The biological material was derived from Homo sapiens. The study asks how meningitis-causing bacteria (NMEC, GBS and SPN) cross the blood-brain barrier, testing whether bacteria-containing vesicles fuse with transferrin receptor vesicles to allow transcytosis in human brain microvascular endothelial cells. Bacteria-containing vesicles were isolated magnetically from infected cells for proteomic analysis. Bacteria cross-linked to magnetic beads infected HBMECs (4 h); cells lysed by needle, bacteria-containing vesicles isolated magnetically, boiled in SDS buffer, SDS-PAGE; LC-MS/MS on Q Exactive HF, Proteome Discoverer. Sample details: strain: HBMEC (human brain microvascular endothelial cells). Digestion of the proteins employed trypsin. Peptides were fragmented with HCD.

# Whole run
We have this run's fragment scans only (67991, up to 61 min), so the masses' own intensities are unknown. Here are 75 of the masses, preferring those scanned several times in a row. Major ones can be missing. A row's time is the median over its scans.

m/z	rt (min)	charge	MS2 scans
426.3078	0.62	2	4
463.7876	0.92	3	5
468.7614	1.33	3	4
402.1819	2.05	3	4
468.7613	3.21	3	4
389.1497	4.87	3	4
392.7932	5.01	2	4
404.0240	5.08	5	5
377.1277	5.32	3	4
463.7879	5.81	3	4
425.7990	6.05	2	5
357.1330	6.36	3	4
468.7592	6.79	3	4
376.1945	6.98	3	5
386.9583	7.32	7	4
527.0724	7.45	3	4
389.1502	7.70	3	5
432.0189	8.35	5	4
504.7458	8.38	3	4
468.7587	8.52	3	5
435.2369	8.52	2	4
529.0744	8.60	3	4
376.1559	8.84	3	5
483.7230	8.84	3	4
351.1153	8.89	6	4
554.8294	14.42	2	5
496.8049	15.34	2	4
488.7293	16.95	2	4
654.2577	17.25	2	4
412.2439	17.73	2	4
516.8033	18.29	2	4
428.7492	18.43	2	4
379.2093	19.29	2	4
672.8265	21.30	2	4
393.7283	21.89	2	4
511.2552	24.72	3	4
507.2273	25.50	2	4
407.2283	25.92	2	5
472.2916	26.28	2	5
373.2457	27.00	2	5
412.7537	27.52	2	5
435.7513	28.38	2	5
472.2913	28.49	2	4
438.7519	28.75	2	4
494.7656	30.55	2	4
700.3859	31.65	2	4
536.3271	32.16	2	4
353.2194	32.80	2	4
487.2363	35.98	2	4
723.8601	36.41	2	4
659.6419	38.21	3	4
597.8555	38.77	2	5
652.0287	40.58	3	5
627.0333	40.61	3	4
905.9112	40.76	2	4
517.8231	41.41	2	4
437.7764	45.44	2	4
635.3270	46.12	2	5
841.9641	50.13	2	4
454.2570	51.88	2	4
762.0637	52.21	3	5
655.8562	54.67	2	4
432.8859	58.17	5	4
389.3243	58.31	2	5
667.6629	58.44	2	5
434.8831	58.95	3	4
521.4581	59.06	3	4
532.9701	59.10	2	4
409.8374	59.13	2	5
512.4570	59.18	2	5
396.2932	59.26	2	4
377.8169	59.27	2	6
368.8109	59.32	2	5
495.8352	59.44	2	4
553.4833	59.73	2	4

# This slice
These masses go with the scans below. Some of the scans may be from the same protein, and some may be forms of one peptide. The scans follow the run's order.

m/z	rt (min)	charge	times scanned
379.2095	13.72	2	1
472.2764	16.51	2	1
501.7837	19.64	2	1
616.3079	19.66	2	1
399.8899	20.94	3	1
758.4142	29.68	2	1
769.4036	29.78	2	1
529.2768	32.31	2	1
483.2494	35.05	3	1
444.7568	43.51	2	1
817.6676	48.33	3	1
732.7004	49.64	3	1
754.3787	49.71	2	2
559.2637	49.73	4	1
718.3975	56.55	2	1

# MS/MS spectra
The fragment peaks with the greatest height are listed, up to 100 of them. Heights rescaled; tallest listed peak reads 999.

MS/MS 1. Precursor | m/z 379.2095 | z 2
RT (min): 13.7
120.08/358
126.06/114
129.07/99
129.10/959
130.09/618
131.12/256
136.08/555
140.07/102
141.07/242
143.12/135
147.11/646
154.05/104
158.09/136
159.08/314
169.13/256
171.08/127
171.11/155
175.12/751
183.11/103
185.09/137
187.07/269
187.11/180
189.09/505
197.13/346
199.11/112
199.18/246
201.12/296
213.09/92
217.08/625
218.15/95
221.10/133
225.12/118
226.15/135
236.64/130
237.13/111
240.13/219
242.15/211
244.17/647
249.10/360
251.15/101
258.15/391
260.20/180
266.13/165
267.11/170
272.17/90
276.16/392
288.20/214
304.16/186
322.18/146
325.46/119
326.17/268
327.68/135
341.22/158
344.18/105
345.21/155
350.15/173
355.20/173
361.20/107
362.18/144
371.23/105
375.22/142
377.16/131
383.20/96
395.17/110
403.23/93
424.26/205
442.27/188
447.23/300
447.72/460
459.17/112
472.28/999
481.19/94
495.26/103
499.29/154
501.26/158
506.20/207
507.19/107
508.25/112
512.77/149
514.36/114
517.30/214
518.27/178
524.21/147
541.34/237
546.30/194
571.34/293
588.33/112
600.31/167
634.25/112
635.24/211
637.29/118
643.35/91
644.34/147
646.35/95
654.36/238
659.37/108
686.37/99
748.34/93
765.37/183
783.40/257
Fragment annotation: 147.11 -> y1; 276.16 -> y2; 375.22 -> y3; 472.28 -> y4; 236.64 -> y4²⁺; 571.34 -> y5; 686.37 -> y6; 187.07 -> b2; 129.10 -> y1-H2O; 130.09 -> y1-NH3; 159.08 -> a2; 258.15 -> a3
Top candidate: ADVPVEK - 99%
From: Calmodulin-regulated spectrin-associated protein 2 (CAMSAP2, Q08AD1)

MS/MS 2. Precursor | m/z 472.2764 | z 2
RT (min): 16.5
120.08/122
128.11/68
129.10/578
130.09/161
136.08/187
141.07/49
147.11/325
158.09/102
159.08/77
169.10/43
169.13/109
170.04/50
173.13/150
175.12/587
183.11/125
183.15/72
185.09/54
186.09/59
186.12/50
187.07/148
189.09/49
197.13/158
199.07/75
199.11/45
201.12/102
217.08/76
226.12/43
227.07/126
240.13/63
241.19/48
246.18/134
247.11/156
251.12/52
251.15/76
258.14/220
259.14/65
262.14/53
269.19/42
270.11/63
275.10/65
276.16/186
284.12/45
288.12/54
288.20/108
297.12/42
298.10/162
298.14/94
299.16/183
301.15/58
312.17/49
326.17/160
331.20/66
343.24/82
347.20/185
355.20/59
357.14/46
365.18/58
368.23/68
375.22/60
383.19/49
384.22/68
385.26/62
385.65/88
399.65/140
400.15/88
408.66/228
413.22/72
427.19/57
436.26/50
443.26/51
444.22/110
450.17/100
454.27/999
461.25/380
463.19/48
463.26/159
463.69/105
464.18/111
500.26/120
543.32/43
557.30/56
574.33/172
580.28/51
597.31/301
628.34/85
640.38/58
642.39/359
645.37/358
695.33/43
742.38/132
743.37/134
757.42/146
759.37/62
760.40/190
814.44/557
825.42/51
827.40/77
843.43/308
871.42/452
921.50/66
Fragment annotation: 175.12 -> y1; 288.20 -> y2; 385.26 -> y3; 642.39 -> y6; 757.42 -> y7; 814.44 -> y8; 186.12 -> b2; 301.15 -> b3; 158.09 -> y1-NH3; 368.23 -> y3-NH3; 169.10 -> b2-NH3; 284.12 -> b3-NH3; 463.26 -> prec-NH3²⁺
Top candidate: KGDGISPLR picked at isotope +1 - 99%
From: Calmodulin-regulated spectrin-associated protein 2 (CAMSAP2, Q08AD1)

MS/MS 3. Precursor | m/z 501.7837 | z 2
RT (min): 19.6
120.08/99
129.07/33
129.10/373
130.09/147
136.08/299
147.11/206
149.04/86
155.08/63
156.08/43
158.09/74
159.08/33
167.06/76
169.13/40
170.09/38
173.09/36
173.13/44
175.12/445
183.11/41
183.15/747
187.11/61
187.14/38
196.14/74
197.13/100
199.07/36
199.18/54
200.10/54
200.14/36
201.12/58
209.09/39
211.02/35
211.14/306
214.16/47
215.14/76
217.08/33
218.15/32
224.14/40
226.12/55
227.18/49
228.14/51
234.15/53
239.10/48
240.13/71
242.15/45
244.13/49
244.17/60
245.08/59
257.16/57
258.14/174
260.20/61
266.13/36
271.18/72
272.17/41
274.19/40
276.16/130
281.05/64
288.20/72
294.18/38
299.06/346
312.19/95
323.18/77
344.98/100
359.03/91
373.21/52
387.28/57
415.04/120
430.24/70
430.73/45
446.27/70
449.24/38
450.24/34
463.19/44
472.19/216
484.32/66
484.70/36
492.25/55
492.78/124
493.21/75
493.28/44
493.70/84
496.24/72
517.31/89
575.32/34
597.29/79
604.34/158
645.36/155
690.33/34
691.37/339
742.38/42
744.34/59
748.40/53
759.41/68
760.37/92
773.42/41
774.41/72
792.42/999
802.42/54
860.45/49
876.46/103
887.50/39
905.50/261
Fragment annotation: 175.12 -> y1; 288.20 -> y2; 446.27 -> y4; 517.31 -> y5; 604.34 -> y6; 691.37 -> y7; 792.42 -> y8; 905.50 -> y9; 211.14 -> b2; 312.19 -> b3; 158.09 -> y1-NH3; 271.18 -> y2-NH3; 774.41 -> y8-H2O; 887.50 -> y9-H2O; 294.18 -> b3-H2O; 183.15 -> a2
Top candidate: PLTSSASAIR - 99%
From: PHD finger protein 14 (PHF14, O94880)

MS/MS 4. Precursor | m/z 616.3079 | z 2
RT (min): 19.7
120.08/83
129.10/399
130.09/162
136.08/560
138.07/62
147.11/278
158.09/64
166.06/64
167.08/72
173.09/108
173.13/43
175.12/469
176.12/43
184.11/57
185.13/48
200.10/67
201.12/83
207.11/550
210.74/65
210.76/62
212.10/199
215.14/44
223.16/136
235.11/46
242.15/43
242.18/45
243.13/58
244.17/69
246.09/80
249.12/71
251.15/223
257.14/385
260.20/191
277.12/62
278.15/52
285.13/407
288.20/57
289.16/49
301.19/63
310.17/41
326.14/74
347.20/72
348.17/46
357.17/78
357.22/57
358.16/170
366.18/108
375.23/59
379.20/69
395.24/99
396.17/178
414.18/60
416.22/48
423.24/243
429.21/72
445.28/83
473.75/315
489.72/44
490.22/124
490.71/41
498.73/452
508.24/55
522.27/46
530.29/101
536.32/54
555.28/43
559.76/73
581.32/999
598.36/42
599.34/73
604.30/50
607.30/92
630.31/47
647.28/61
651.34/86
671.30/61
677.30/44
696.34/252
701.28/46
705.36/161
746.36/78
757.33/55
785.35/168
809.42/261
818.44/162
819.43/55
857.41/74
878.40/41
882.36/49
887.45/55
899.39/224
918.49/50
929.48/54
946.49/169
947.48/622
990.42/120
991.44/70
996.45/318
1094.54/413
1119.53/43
Fragment annotation: 175.12 -> y1; 347.20 -> y3; 604.30 -> y5; 705.36 -> y6; 818.44 -> y7; 947.48 -> y8; 1094.54 -> y9; 285.13 -> b2; 414.18 -> b3; 158.09 -> y1-NH3; 929.48 -> y8-H2O; 396.17 -> b3-H2O; 257.14 -> a2; 607.30 -> prec-H2O²⁺; 120.08 -> imm(F); 176.12 -> y1 isotope
Top candidate: HFEITQETAR - 99%
From: GEM-interacting protein (GMIP, Q9P107)
Probable second peptide in the scan: AYPNNYETMK, 2+, precursor 615.78. Ions: 147.11 -> y1; 235.11 -> b2; 278.15 -> y2; 379.20 -> y3; 508.24 -> y4; 671.30 -> y5; 785.35 -> y6; 899.39 -> y7; 996.45 -> y8

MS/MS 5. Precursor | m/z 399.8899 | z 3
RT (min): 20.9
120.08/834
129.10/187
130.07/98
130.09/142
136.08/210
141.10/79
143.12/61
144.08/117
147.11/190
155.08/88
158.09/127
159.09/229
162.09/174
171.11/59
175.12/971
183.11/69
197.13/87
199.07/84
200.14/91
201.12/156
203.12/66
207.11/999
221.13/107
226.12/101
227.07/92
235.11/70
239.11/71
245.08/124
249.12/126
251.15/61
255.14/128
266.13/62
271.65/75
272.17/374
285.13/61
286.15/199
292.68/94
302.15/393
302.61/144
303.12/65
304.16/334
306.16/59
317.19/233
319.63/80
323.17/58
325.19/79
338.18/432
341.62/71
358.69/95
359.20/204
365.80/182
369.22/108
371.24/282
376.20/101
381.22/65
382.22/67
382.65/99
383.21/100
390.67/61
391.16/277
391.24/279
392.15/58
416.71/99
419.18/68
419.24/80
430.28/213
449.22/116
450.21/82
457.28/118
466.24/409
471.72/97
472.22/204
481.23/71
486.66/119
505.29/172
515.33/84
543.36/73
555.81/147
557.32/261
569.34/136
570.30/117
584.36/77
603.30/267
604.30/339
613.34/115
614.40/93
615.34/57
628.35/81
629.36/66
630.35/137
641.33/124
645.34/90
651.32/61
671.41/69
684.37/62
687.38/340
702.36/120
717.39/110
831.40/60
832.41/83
Fragment annotation: 175.12 -> y1; 272.17 -> y2; 371.24 -> y3; 557.32 -> y4; 628.35 -> y5; 505.29 -> y8²⁺; 555.81 -> y9²⁺; 570.30 -> b5; 641.33 -> b6; 158.09 -> y1-NH3; 255.14 -> y2-NH3; 317.19 -> a3; 613.34 -> a6; 383.21 -> int(WVP); 159.09 -> imm(W)
Top candidate: STRPQAWVPR - 99%
From: PHD finger protein 14 (PHF14, O94880)

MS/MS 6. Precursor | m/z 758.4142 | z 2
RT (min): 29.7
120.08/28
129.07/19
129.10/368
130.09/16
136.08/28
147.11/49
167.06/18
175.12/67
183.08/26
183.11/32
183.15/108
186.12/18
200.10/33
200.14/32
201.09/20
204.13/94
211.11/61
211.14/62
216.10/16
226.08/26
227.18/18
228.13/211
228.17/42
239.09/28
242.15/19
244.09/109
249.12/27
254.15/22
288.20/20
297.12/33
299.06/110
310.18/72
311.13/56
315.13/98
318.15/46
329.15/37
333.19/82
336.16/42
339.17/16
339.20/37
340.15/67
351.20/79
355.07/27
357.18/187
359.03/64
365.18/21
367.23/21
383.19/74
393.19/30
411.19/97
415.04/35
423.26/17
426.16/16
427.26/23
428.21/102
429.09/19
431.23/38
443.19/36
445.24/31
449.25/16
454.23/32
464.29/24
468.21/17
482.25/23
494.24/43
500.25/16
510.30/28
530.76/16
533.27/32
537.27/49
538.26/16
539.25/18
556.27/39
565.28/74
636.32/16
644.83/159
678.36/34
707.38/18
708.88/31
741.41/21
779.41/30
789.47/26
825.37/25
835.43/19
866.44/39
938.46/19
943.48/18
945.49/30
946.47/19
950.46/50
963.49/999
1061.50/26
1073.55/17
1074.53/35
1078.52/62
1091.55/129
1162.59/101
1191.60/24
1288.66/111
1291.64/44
Fragment annotation: 147.11 -> y1; 204.13 -> y2; 351.20 -> y3; 464.29 -> y4; 707.38 -> y6; 835.43 -> y7; 950.46 -> y8; 1078.52 -> y9; 1191.60 -> y10; 1288.66 -> y11; 644.83 -> y11²⁺; 708.88 -> y12²⁺; 228.17 -> b2; 129.10 -> y1-H2O; 130.09 -> y1-NH3; 186.12 -> y2-H2O; 333.19 -> y3-H2O; 1061.50 -> y9-NH3; 530.76 -> y9-H2O²⁺; 636.32 -> y11-NH3²⁺; 211.14 -> b2-NH3; 120.08 -> imm(F)
Top candidate: VKPLQDQNELFGK - 99%
From: Splicing factor 3A subunit 3 (SF3A3, Q12874)

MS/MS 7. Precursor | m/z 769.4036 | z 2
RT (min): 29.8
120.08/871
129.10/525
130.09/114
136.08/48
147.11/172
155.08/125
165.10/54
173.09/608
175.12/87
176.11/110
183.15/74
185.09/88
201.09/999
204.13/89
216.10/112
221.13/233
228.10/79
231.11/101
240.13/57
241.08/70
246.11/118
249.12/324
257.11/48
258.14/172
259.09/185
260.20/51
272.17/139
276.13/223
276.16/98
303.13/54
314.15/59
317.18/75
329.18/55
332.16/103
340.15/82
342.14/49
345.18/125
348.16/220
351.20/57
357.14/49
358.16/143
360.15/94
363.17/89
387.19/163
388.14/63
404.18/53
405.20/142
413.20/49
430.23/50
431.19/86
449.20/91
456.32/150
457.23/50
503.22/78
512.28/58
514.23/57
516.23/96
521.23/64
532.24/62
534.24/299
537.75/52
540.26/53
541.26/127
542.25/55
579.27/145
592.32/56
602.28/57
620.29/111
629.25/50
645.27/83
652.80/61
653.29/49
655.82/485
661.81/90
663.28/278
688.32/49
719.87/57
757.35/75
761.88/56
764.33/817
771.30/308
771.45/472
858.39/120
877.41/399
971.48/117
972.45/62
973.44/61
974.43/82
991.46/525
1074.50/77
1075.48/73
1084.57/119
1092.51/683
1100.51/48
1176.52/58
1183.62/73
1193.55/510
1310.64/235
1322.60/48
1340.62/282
Fragment annotation: 147.11 -> y1; 204.13 -> y2; 351.20 -> y3; 1100.51 -> y9; 1310.64 -> y11; 655.82 -> y11²⁺; 719.87 -> y12²⁺; 129.10 -> y1-H2O; 130.09 -> y1-NH3; 120.08 -> imm(F)
Top candidate: VKPLQDQNELFGK + a sodium ion in place of a proton (+21.982 Da) (site open) - 40% / something else - 60%
From: Splicing factor 3A subunit 3 (SF3A3, Q12874), if the peptide is right

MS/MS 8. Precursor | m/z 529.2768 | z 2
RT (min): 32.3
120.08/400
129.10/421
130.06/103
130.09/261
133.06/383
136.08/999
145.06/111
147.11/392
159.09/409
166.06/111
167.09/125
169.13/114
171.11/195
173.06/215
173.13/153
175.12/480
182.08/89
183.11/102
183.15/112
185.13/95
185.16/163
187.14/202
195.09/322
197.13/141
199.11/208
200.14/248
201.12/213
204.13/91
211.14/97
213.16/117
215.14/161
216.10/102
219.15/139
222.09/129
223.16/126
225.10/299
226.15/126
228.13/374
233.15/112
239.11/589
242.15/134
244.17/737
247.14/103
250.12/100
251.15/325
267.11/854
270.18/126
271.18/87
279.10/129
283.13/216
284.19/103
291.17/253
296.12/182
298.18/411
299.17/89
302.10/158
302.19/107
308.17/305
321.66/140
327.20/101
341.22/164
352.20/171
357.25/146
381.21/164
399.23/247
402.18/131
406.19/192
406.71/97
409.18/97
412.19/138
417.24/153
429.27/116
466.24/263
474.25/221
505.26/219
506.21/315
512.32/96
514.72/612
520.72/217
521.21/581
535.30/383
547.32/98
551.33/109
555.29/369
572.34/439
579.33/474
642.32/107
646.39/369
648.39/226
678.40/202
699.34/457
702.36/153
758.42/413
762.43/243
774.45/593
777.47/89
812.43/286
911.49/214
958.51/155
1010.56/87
Fragment annotation: 133.06 -> y1; 296.12 -> y2; 251.15 -> b2; 308.17 -> b3; 535.30 -> b5; 648.39 -> b6; 762.43 -> b7; 279.10 -> y2-NH3; 223.16 -> a2; 136.08 -> imm(Y)
Top candidate: LHGLNINYN - 75% / something else - 25%
From: Splicing factor 3A subunit 3 (SF3A3, Q12874), if the peptide is right

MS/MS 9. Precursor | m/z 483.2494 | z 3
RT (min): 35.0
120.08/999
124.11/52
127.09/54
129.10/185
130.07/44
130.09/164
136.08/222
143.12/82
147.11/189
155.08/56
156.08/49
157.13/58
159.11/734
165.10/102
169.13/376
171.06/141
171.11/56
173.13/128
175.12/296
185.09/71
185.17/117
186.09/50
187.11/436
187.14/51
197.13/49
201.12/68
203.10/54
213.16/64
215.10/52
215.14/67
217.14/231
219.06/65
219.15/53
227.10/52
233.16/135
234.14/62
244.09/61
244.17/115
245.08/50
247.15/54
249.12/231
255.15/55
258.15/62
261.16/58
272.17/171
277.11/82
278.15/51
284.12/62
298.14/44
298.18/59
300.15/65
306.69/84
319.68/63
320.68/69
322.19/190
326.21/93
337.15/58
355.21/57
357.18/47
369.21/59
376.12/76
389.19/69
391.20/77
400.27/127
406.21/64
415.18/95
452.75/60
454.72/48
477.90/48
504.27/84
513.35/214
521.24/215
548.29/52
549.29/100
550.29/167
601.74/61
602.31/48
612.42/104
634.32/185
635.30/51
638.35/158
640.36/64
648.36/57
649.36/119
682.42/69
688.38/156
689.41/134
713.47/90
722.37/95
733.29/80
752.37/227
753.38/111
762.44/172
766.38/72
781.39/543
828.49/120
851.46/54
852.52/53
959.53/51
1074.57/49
Fragment annotation: 175.12 -> y1; 272.17 -> y2; 400.27 -> y3; 513.35 -> y4; 612.42 -> y5; 713.47 -> y6; 828.49 -> y7; 959.53 -> y8; 1074.57 -> y9; 602.31 -> y10²⁺; 255.15 -> y2-NH3; 217.14 -> a2
Top candidate: LMEDMDTVIKPR - 90%
From: Calmodulin-regulated spectrin-associated protein 2 (CAMSAP2, Q08AD1)

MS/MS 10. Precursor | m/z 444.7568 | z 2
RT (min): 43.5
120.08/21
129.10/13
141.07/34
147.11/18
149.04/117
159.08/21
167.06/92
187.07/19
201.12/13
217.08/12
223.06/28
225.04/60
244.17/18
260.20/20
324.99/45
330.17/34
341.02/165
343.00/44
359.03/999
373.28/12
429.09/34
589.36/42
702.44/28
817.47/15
Fragment annotation: 147.11 -> y1; 260.20 -> y2; 373.28 -> y3; 589.36 -> y5; 702.44 -> y6; 817.47 -> y7; 187.07 -> b2; 129.10 -> y1-H2O; 159.08 -> a2
Top candidate: ADLSELLK - 90%
From: Heme oxygenase 2 (HMOX2, P30519) (or a close relative)

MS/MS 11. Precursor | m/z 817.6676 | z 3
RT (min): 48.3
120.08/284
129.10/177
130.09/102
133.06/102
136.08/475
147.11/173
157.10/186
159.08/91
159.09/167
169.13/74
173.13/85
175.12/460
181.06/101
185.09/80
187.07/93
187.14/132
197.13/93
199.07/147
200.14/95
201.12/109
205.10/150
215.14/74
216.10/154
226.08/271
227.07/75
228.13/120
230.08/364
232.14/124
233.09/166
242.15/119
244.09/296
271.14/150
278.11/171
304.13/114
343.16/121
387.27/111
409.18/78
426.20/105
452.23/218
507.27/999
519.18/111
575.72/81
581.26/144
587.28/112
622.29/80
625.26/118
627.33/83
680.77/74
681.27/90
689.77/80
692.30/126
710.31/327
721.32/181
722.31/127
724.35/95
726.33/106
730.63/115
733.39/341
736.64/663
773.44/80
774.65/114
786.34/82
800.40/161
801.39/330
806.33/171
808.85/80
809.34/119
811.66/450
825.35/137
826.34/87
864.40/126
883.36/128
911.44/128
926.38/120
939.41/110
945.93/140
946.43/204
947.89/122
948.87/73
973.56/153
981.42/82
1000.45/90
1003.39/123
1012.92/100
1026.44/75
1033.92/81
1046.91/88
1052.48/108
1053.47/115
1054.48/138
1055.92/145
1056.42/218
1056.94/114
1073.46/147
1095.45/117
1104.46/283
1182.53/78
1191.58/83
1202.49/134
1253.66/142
Fragment annotation: 175.12 -> y1; 232.14 -> y2; 452.23 -> y4; 581.26 -> y5; 710.31 -> y6; 825.35 -> y7; 926.38 -> y8; 1073.46 -> y9; 1202.49 -> y10; 864.40 -> y15²⁺; 947.89 -> y16²⁺; 1055.92 -> y18²⁺; 1104.46 -> y19²⁺; 736.64 -> y19³⁺; 774.65 -> y20³⁺; 244.09 -> b2; 692.30 -> y6-H2O; 1056.42 -> y9-NH3; 1003.39 -> y17-H2O²⁺; 1046.91 -> y18-H2O²⁺; 1095.45 -> y19-H2O²⁺; 226.08 -> b2-H2O; 227.07 -> b2-NH3; 216.10 -> a2; 811.66 -> prec-H2O³⁺; 278.11 -> int(GYG); 120.08 -> imm(F); 136.08 -> imm(Y)
Top candidate: ENPSEEAQNLVEFTDEEGYGR with a calcium ion in place of two protons (+37.947 Da); the site is not settled - 90%
From: Splicing factor 3A subunit 3 (SF3A3, Q12874)

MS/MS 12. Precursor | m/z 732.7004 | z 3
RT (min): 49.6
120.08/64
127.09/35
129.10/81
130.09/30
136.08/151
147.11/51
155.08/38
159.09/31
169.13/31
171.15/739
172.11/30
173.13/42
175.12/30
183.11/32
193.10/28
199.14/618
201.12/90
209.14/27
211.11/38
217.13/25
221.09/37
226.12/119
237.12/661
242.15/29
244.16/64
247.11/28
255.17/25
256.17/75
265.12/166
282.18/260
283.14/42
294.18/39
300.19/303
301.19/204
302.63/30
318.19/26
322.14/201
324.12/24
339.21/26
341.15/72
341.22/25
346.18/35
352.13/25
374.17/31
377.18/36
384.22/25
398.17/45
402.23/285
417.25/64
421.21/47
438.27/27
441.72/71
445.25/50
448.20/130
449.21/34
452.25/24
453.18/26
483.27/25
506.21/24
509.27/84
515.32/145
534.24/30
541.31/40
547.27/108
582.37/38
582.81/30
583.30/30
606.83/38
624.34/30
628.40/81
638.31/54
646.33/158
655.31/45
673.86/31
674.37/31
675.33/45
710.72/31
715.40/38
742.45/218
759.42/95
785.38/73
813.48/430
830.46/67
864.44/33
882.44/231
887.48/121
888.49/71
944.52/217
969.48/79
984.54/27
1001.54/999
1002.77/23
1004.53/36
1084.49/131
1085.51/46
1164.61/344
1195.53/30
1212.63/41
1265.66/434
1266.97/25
Fragment annotation: 147.11 -> y1; 294.18 -> y2; 452.25 -> y4; 509.27 -> y5; 638.31 -> y6; 785.38 -> y7; 882.44 -> y8; 441.72 -> y8²⁺; 969.48 -> y9; 1084.49 -> y10; 655.31 -> y12²⁺; 448.20 -> b3; 547.27 -> b4; 646.33 -> b5; 759.42 -> b6; 830.46 -> b7; 887.48 -> b8; 984.54 -> b9; 129.10 -> y1-H2O; 130.09 -> y1-NH3; 864.44 -> y8-H2O; 534.24 -> y10-NH3²⁺; 1195.53 -> y11-NH3; 283.14 -> a2; 120.08 -> imm(F); 136.08 -> imm(Y)
Top candidate: YFHVVIAGPQDSPFEGGTFK - 99%
From: Ubiquitin-conjugating enzyme E2 N (UBE2N, P61088)
Probable second peptide in the scan: VVTYGMANLLTGPK, 2+, precursor 732.41. Ions: 199.14 -> b2; 244.16 -> y2; 300.19 -> b3; 301.19 -> y3; 402.23 -> y4; 515.32 -> y5; 628.40 -> y6; 742.45 -> y7; 813.48 -> y8; 944.52 -> y9; 1001.54 -> y10; 1164.61 -> y11; 1265.66 -> y12

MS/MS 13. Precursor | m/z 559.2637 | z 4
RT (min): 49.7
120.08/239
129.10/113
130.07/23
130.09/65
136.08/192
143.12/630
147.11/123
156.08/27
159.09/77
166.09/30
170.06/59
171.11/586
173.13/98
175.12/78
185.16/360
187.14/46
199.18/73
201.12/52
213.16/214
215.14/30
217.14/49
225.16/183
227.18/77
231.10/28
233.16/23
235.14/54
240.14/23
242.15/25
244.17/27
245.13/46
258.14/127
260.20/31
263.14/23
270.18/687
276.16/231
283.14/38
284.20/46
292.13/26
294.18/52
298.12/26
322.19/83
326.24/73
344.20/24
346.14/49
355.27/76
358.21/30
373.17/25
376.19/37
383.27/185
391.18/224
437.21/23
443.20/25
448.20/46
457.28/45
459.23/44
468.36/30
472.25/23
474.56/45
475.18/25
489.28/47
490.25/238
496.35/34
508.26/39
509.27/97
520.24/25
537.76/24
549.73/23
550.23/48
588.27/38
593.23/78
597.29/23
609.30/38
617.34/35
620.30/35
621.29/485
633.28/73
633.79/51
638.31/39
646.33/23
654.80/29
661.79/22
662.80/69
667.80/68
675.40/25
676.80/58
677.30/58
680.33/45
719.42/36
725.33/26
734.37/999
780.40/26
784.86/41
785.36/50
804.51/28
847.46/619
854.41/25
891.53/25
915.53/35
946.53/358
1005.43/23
Fragment annotation: 147.11 -> y1; 294.18 -> y2; 509.27 -> y5; 638.31 -> y6; 448.20 -> b3; 646.33 -> b5; 633.28 -> b11²⁺; 676.80 -> b12²⁺; 725.33 -> b13²⁺; 129.10 -> y1-H2O; 130.09 -> y1-NH3; 620.30 -> y6-H2O; 621.29 -> y6-NH3; 667.80 -> b12-H2O²⁺; 283.14 -> a2; 120.08 -> imm(F); 136.08 -> imm(Y); 677.30 -> b12²⁺ isotope
Top candidate: YFHVVIAGPQDSPFEGGTFK and a calcium ion in place of two protons (+37.947 Da), position not fixed by the fragments - 40% / something else - 60%
From: Ubiquitin-conjugating enzyme E2 N (UBE2N, P61088), if the peptide is right

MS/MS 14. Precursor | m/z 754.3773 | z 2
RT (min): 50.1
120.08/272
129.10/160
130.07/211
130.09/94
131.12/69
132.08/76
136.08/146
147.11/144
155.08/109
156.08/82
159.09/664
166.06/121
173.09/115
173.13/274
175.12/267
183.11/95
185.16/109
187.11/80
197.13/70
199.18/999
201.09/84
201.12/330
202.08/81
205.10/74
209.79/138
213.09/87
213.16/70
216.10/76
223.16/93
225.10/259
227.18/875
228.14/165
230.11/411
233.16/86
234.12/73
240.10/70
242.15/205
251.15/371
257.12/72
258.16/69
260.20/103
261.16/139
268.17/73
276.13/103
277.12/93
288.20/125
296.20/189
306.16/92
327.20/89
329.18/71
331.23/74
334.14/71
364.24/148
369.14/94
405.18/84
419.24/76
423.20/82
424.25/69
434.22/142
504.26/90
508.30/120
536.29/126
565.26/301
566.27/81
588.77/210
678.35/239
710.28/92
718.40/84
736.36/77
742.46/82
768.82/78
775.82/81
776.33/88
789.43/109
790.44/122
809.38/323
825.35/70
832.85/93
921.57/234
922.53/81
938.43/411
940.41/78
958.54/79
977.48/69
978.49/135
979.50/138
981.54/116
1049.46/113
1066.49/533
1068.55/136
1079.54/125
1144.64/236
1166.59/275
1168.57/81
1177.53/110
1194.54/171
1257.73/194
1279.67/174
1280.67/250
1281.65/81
Fragment annotation: 175.12 -> y1; 306.16 -> y2; 434.22 -> y3; 565.26 -> y4; 678.35 -> y5; 809.38 -> y6; 938.43 -> y7; 1066.49 -> y8; 1194.54 -> y9; 201.12 -> b2; 1049.46 -> y8-NH3; 1177.53 -> y9-NH3; 588.77 -> y9-H2O²⁺; 183.11 -> b2-H2O; 296.20 -> b3-H2O; 424.25 -> b4-H2O; 173.13 -> a2; 329.18 -> int(SLQ)
Top candidate: LSLQQEMLMQMR - 99%
From: Calmodulin-regulated spectrin-associated protein 2 (CAMSAP2, Q08AD1)

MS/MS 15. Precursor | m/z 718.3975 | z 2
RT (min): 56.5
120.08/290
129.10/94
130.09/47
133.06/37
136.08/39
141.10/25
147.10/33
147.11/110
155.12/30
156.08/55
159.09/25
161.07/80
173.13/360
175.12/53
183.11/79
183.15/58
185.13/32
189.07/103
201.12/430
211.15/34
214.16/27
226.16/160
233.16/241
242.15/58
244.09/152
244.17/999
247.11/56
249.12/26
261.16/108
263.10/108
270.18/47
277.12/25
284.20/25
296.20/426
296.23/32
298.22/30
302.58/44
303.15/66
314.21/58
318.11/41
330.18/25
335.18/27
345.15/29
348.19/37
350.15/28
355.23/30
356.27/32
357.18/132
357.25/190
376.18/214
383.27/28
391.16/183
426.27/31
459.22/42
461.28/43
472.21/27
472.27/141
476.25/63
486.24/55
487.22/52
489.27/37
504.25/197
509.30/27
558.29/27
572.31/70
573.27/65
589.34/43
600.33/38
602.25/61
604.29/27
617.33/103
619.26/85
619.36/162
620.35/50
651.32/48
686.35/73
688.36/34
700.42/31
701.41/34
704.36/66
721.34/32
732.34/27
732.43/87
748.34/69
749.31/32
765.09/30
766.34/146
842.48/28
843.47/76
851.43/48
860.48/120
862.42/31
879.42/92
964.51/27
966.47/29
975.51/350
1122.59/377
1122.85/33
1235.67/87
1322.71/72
Fragment annotation: 147.11 -> y1; 244.17 -> y2; 357.25 -> y3; 472.27 -> y4; 732.43 -> y6; 860.48 -> y7; 975.51 -> y8; 1122.59 -> y9; 1235.67 -> y10; 1322.71 -> y11; 201.12 -> b2; 314.21 -> b3; 461.28 -> b4; 704.36 -> b6; 964.51 -> b8; 129.10 -> y1-H2O; 130.09 -> y1-NH3; 226.16 -> y2-H2O; 842.48 -> y7-H2O; 843.47 -> y7-NH3; 183.11 -> b2-H2O; 296.20 -> b3-H2O; 558.29 -> b5-H2O; 686.35 -> b6-H2O; 173.13 -> a2; 183.15 -> int(IP-CO); 211.15 -> int(IP); 214.16 -> int(QL-CO); 233.16 -> int(IF-CO); 242.15 -> int(QL); 244.09 -> int(DQ); 261.16 -> int(IF); 263.10 -> int(FD); 330.18 -> int(SIF-H2O); 348.19 -> int(SIF); 357.18 -> int(DQL); 376.18 -> int(IFD); 391.16 -> int(FDQ); 489.27 -> int(LFDI); 504.25 -> int(IFDQ); 120.08 -> imm(F)
Top candidate: LSIFDQLFDIPK - 99%
From: Splicing factor 3A subunit 3 (SF3A3, Q12874)

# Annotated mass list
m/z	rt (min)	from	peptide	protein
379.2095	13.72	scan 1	ADVPVEK	CAMSAP2
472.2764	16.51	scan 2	KGDGISPLR picked at isotope +1	CAMSAP2
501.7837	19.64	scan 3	PLTSSASAIR	PHF14
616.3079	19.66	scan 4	HFEITQETAR	GMIP
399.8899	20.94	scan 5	STRPQAWVPR	PHF14
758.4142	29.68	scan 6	VKPLQDQNELFGK	SF3A3
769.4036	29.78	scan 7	VKPLQDQNELFGK, carrying a sodium ion in place of a proton (+21.982 Da) at an undetermined site (only a guess)	SF3A3, if the peptide is right
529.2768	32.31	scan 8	LHGLNINYN (uncertain)	SF3A3, if the peptide is right
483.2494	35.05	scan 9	LMEDMDTVIKPR	CAMSAP2
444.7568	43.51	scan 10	ADLSELLK	HMOX2 (or a close relative)
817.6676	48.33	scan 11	ENPSEEAQNLVEFTDEEGYGR + a calcium ion in place of two protons (+37.947 Da) (site open)	SF3A3
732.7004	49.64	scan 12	YFHVVIAGPQDSPFEGGTFK	UBE2N
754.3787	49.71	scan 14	LSLQQEMLMQMR	CAMSAP2
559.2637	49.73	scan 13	YFHVVIAGPQDSPFEGGTFK with a calcium ion in place of two protons (+37.947 Da); the site is not settled (only a guess)	UBE2N, if the peptide is right
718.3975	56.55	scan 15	LSIFDQLFDIPK	SF3A3

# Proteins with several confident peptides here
- Scans 1, 2, 9 and 14: 4 peptides of Calmodulin-regulated spectrin-associated protein 2 (CAMSAP2, Q08AD1). These scans cover residues 805-813, 912-923, 1137-1143 and 1244-1255 of its 1489 residues.
- Scans 3 and 5: 2 peptides of PHD finger protein 14 (PHF14, O94880). These scans cover residues 553-562 and 568-577 of its 948 residues.
- Scans 6, 11 and 15: 3 peptides of Splicing factor 3A subunit 3 (SF3A3, Q12874). These scans cover residues 118-138, 164-175 and 200-212 of its 501 residues. Scans 7 and 8 may belong here too.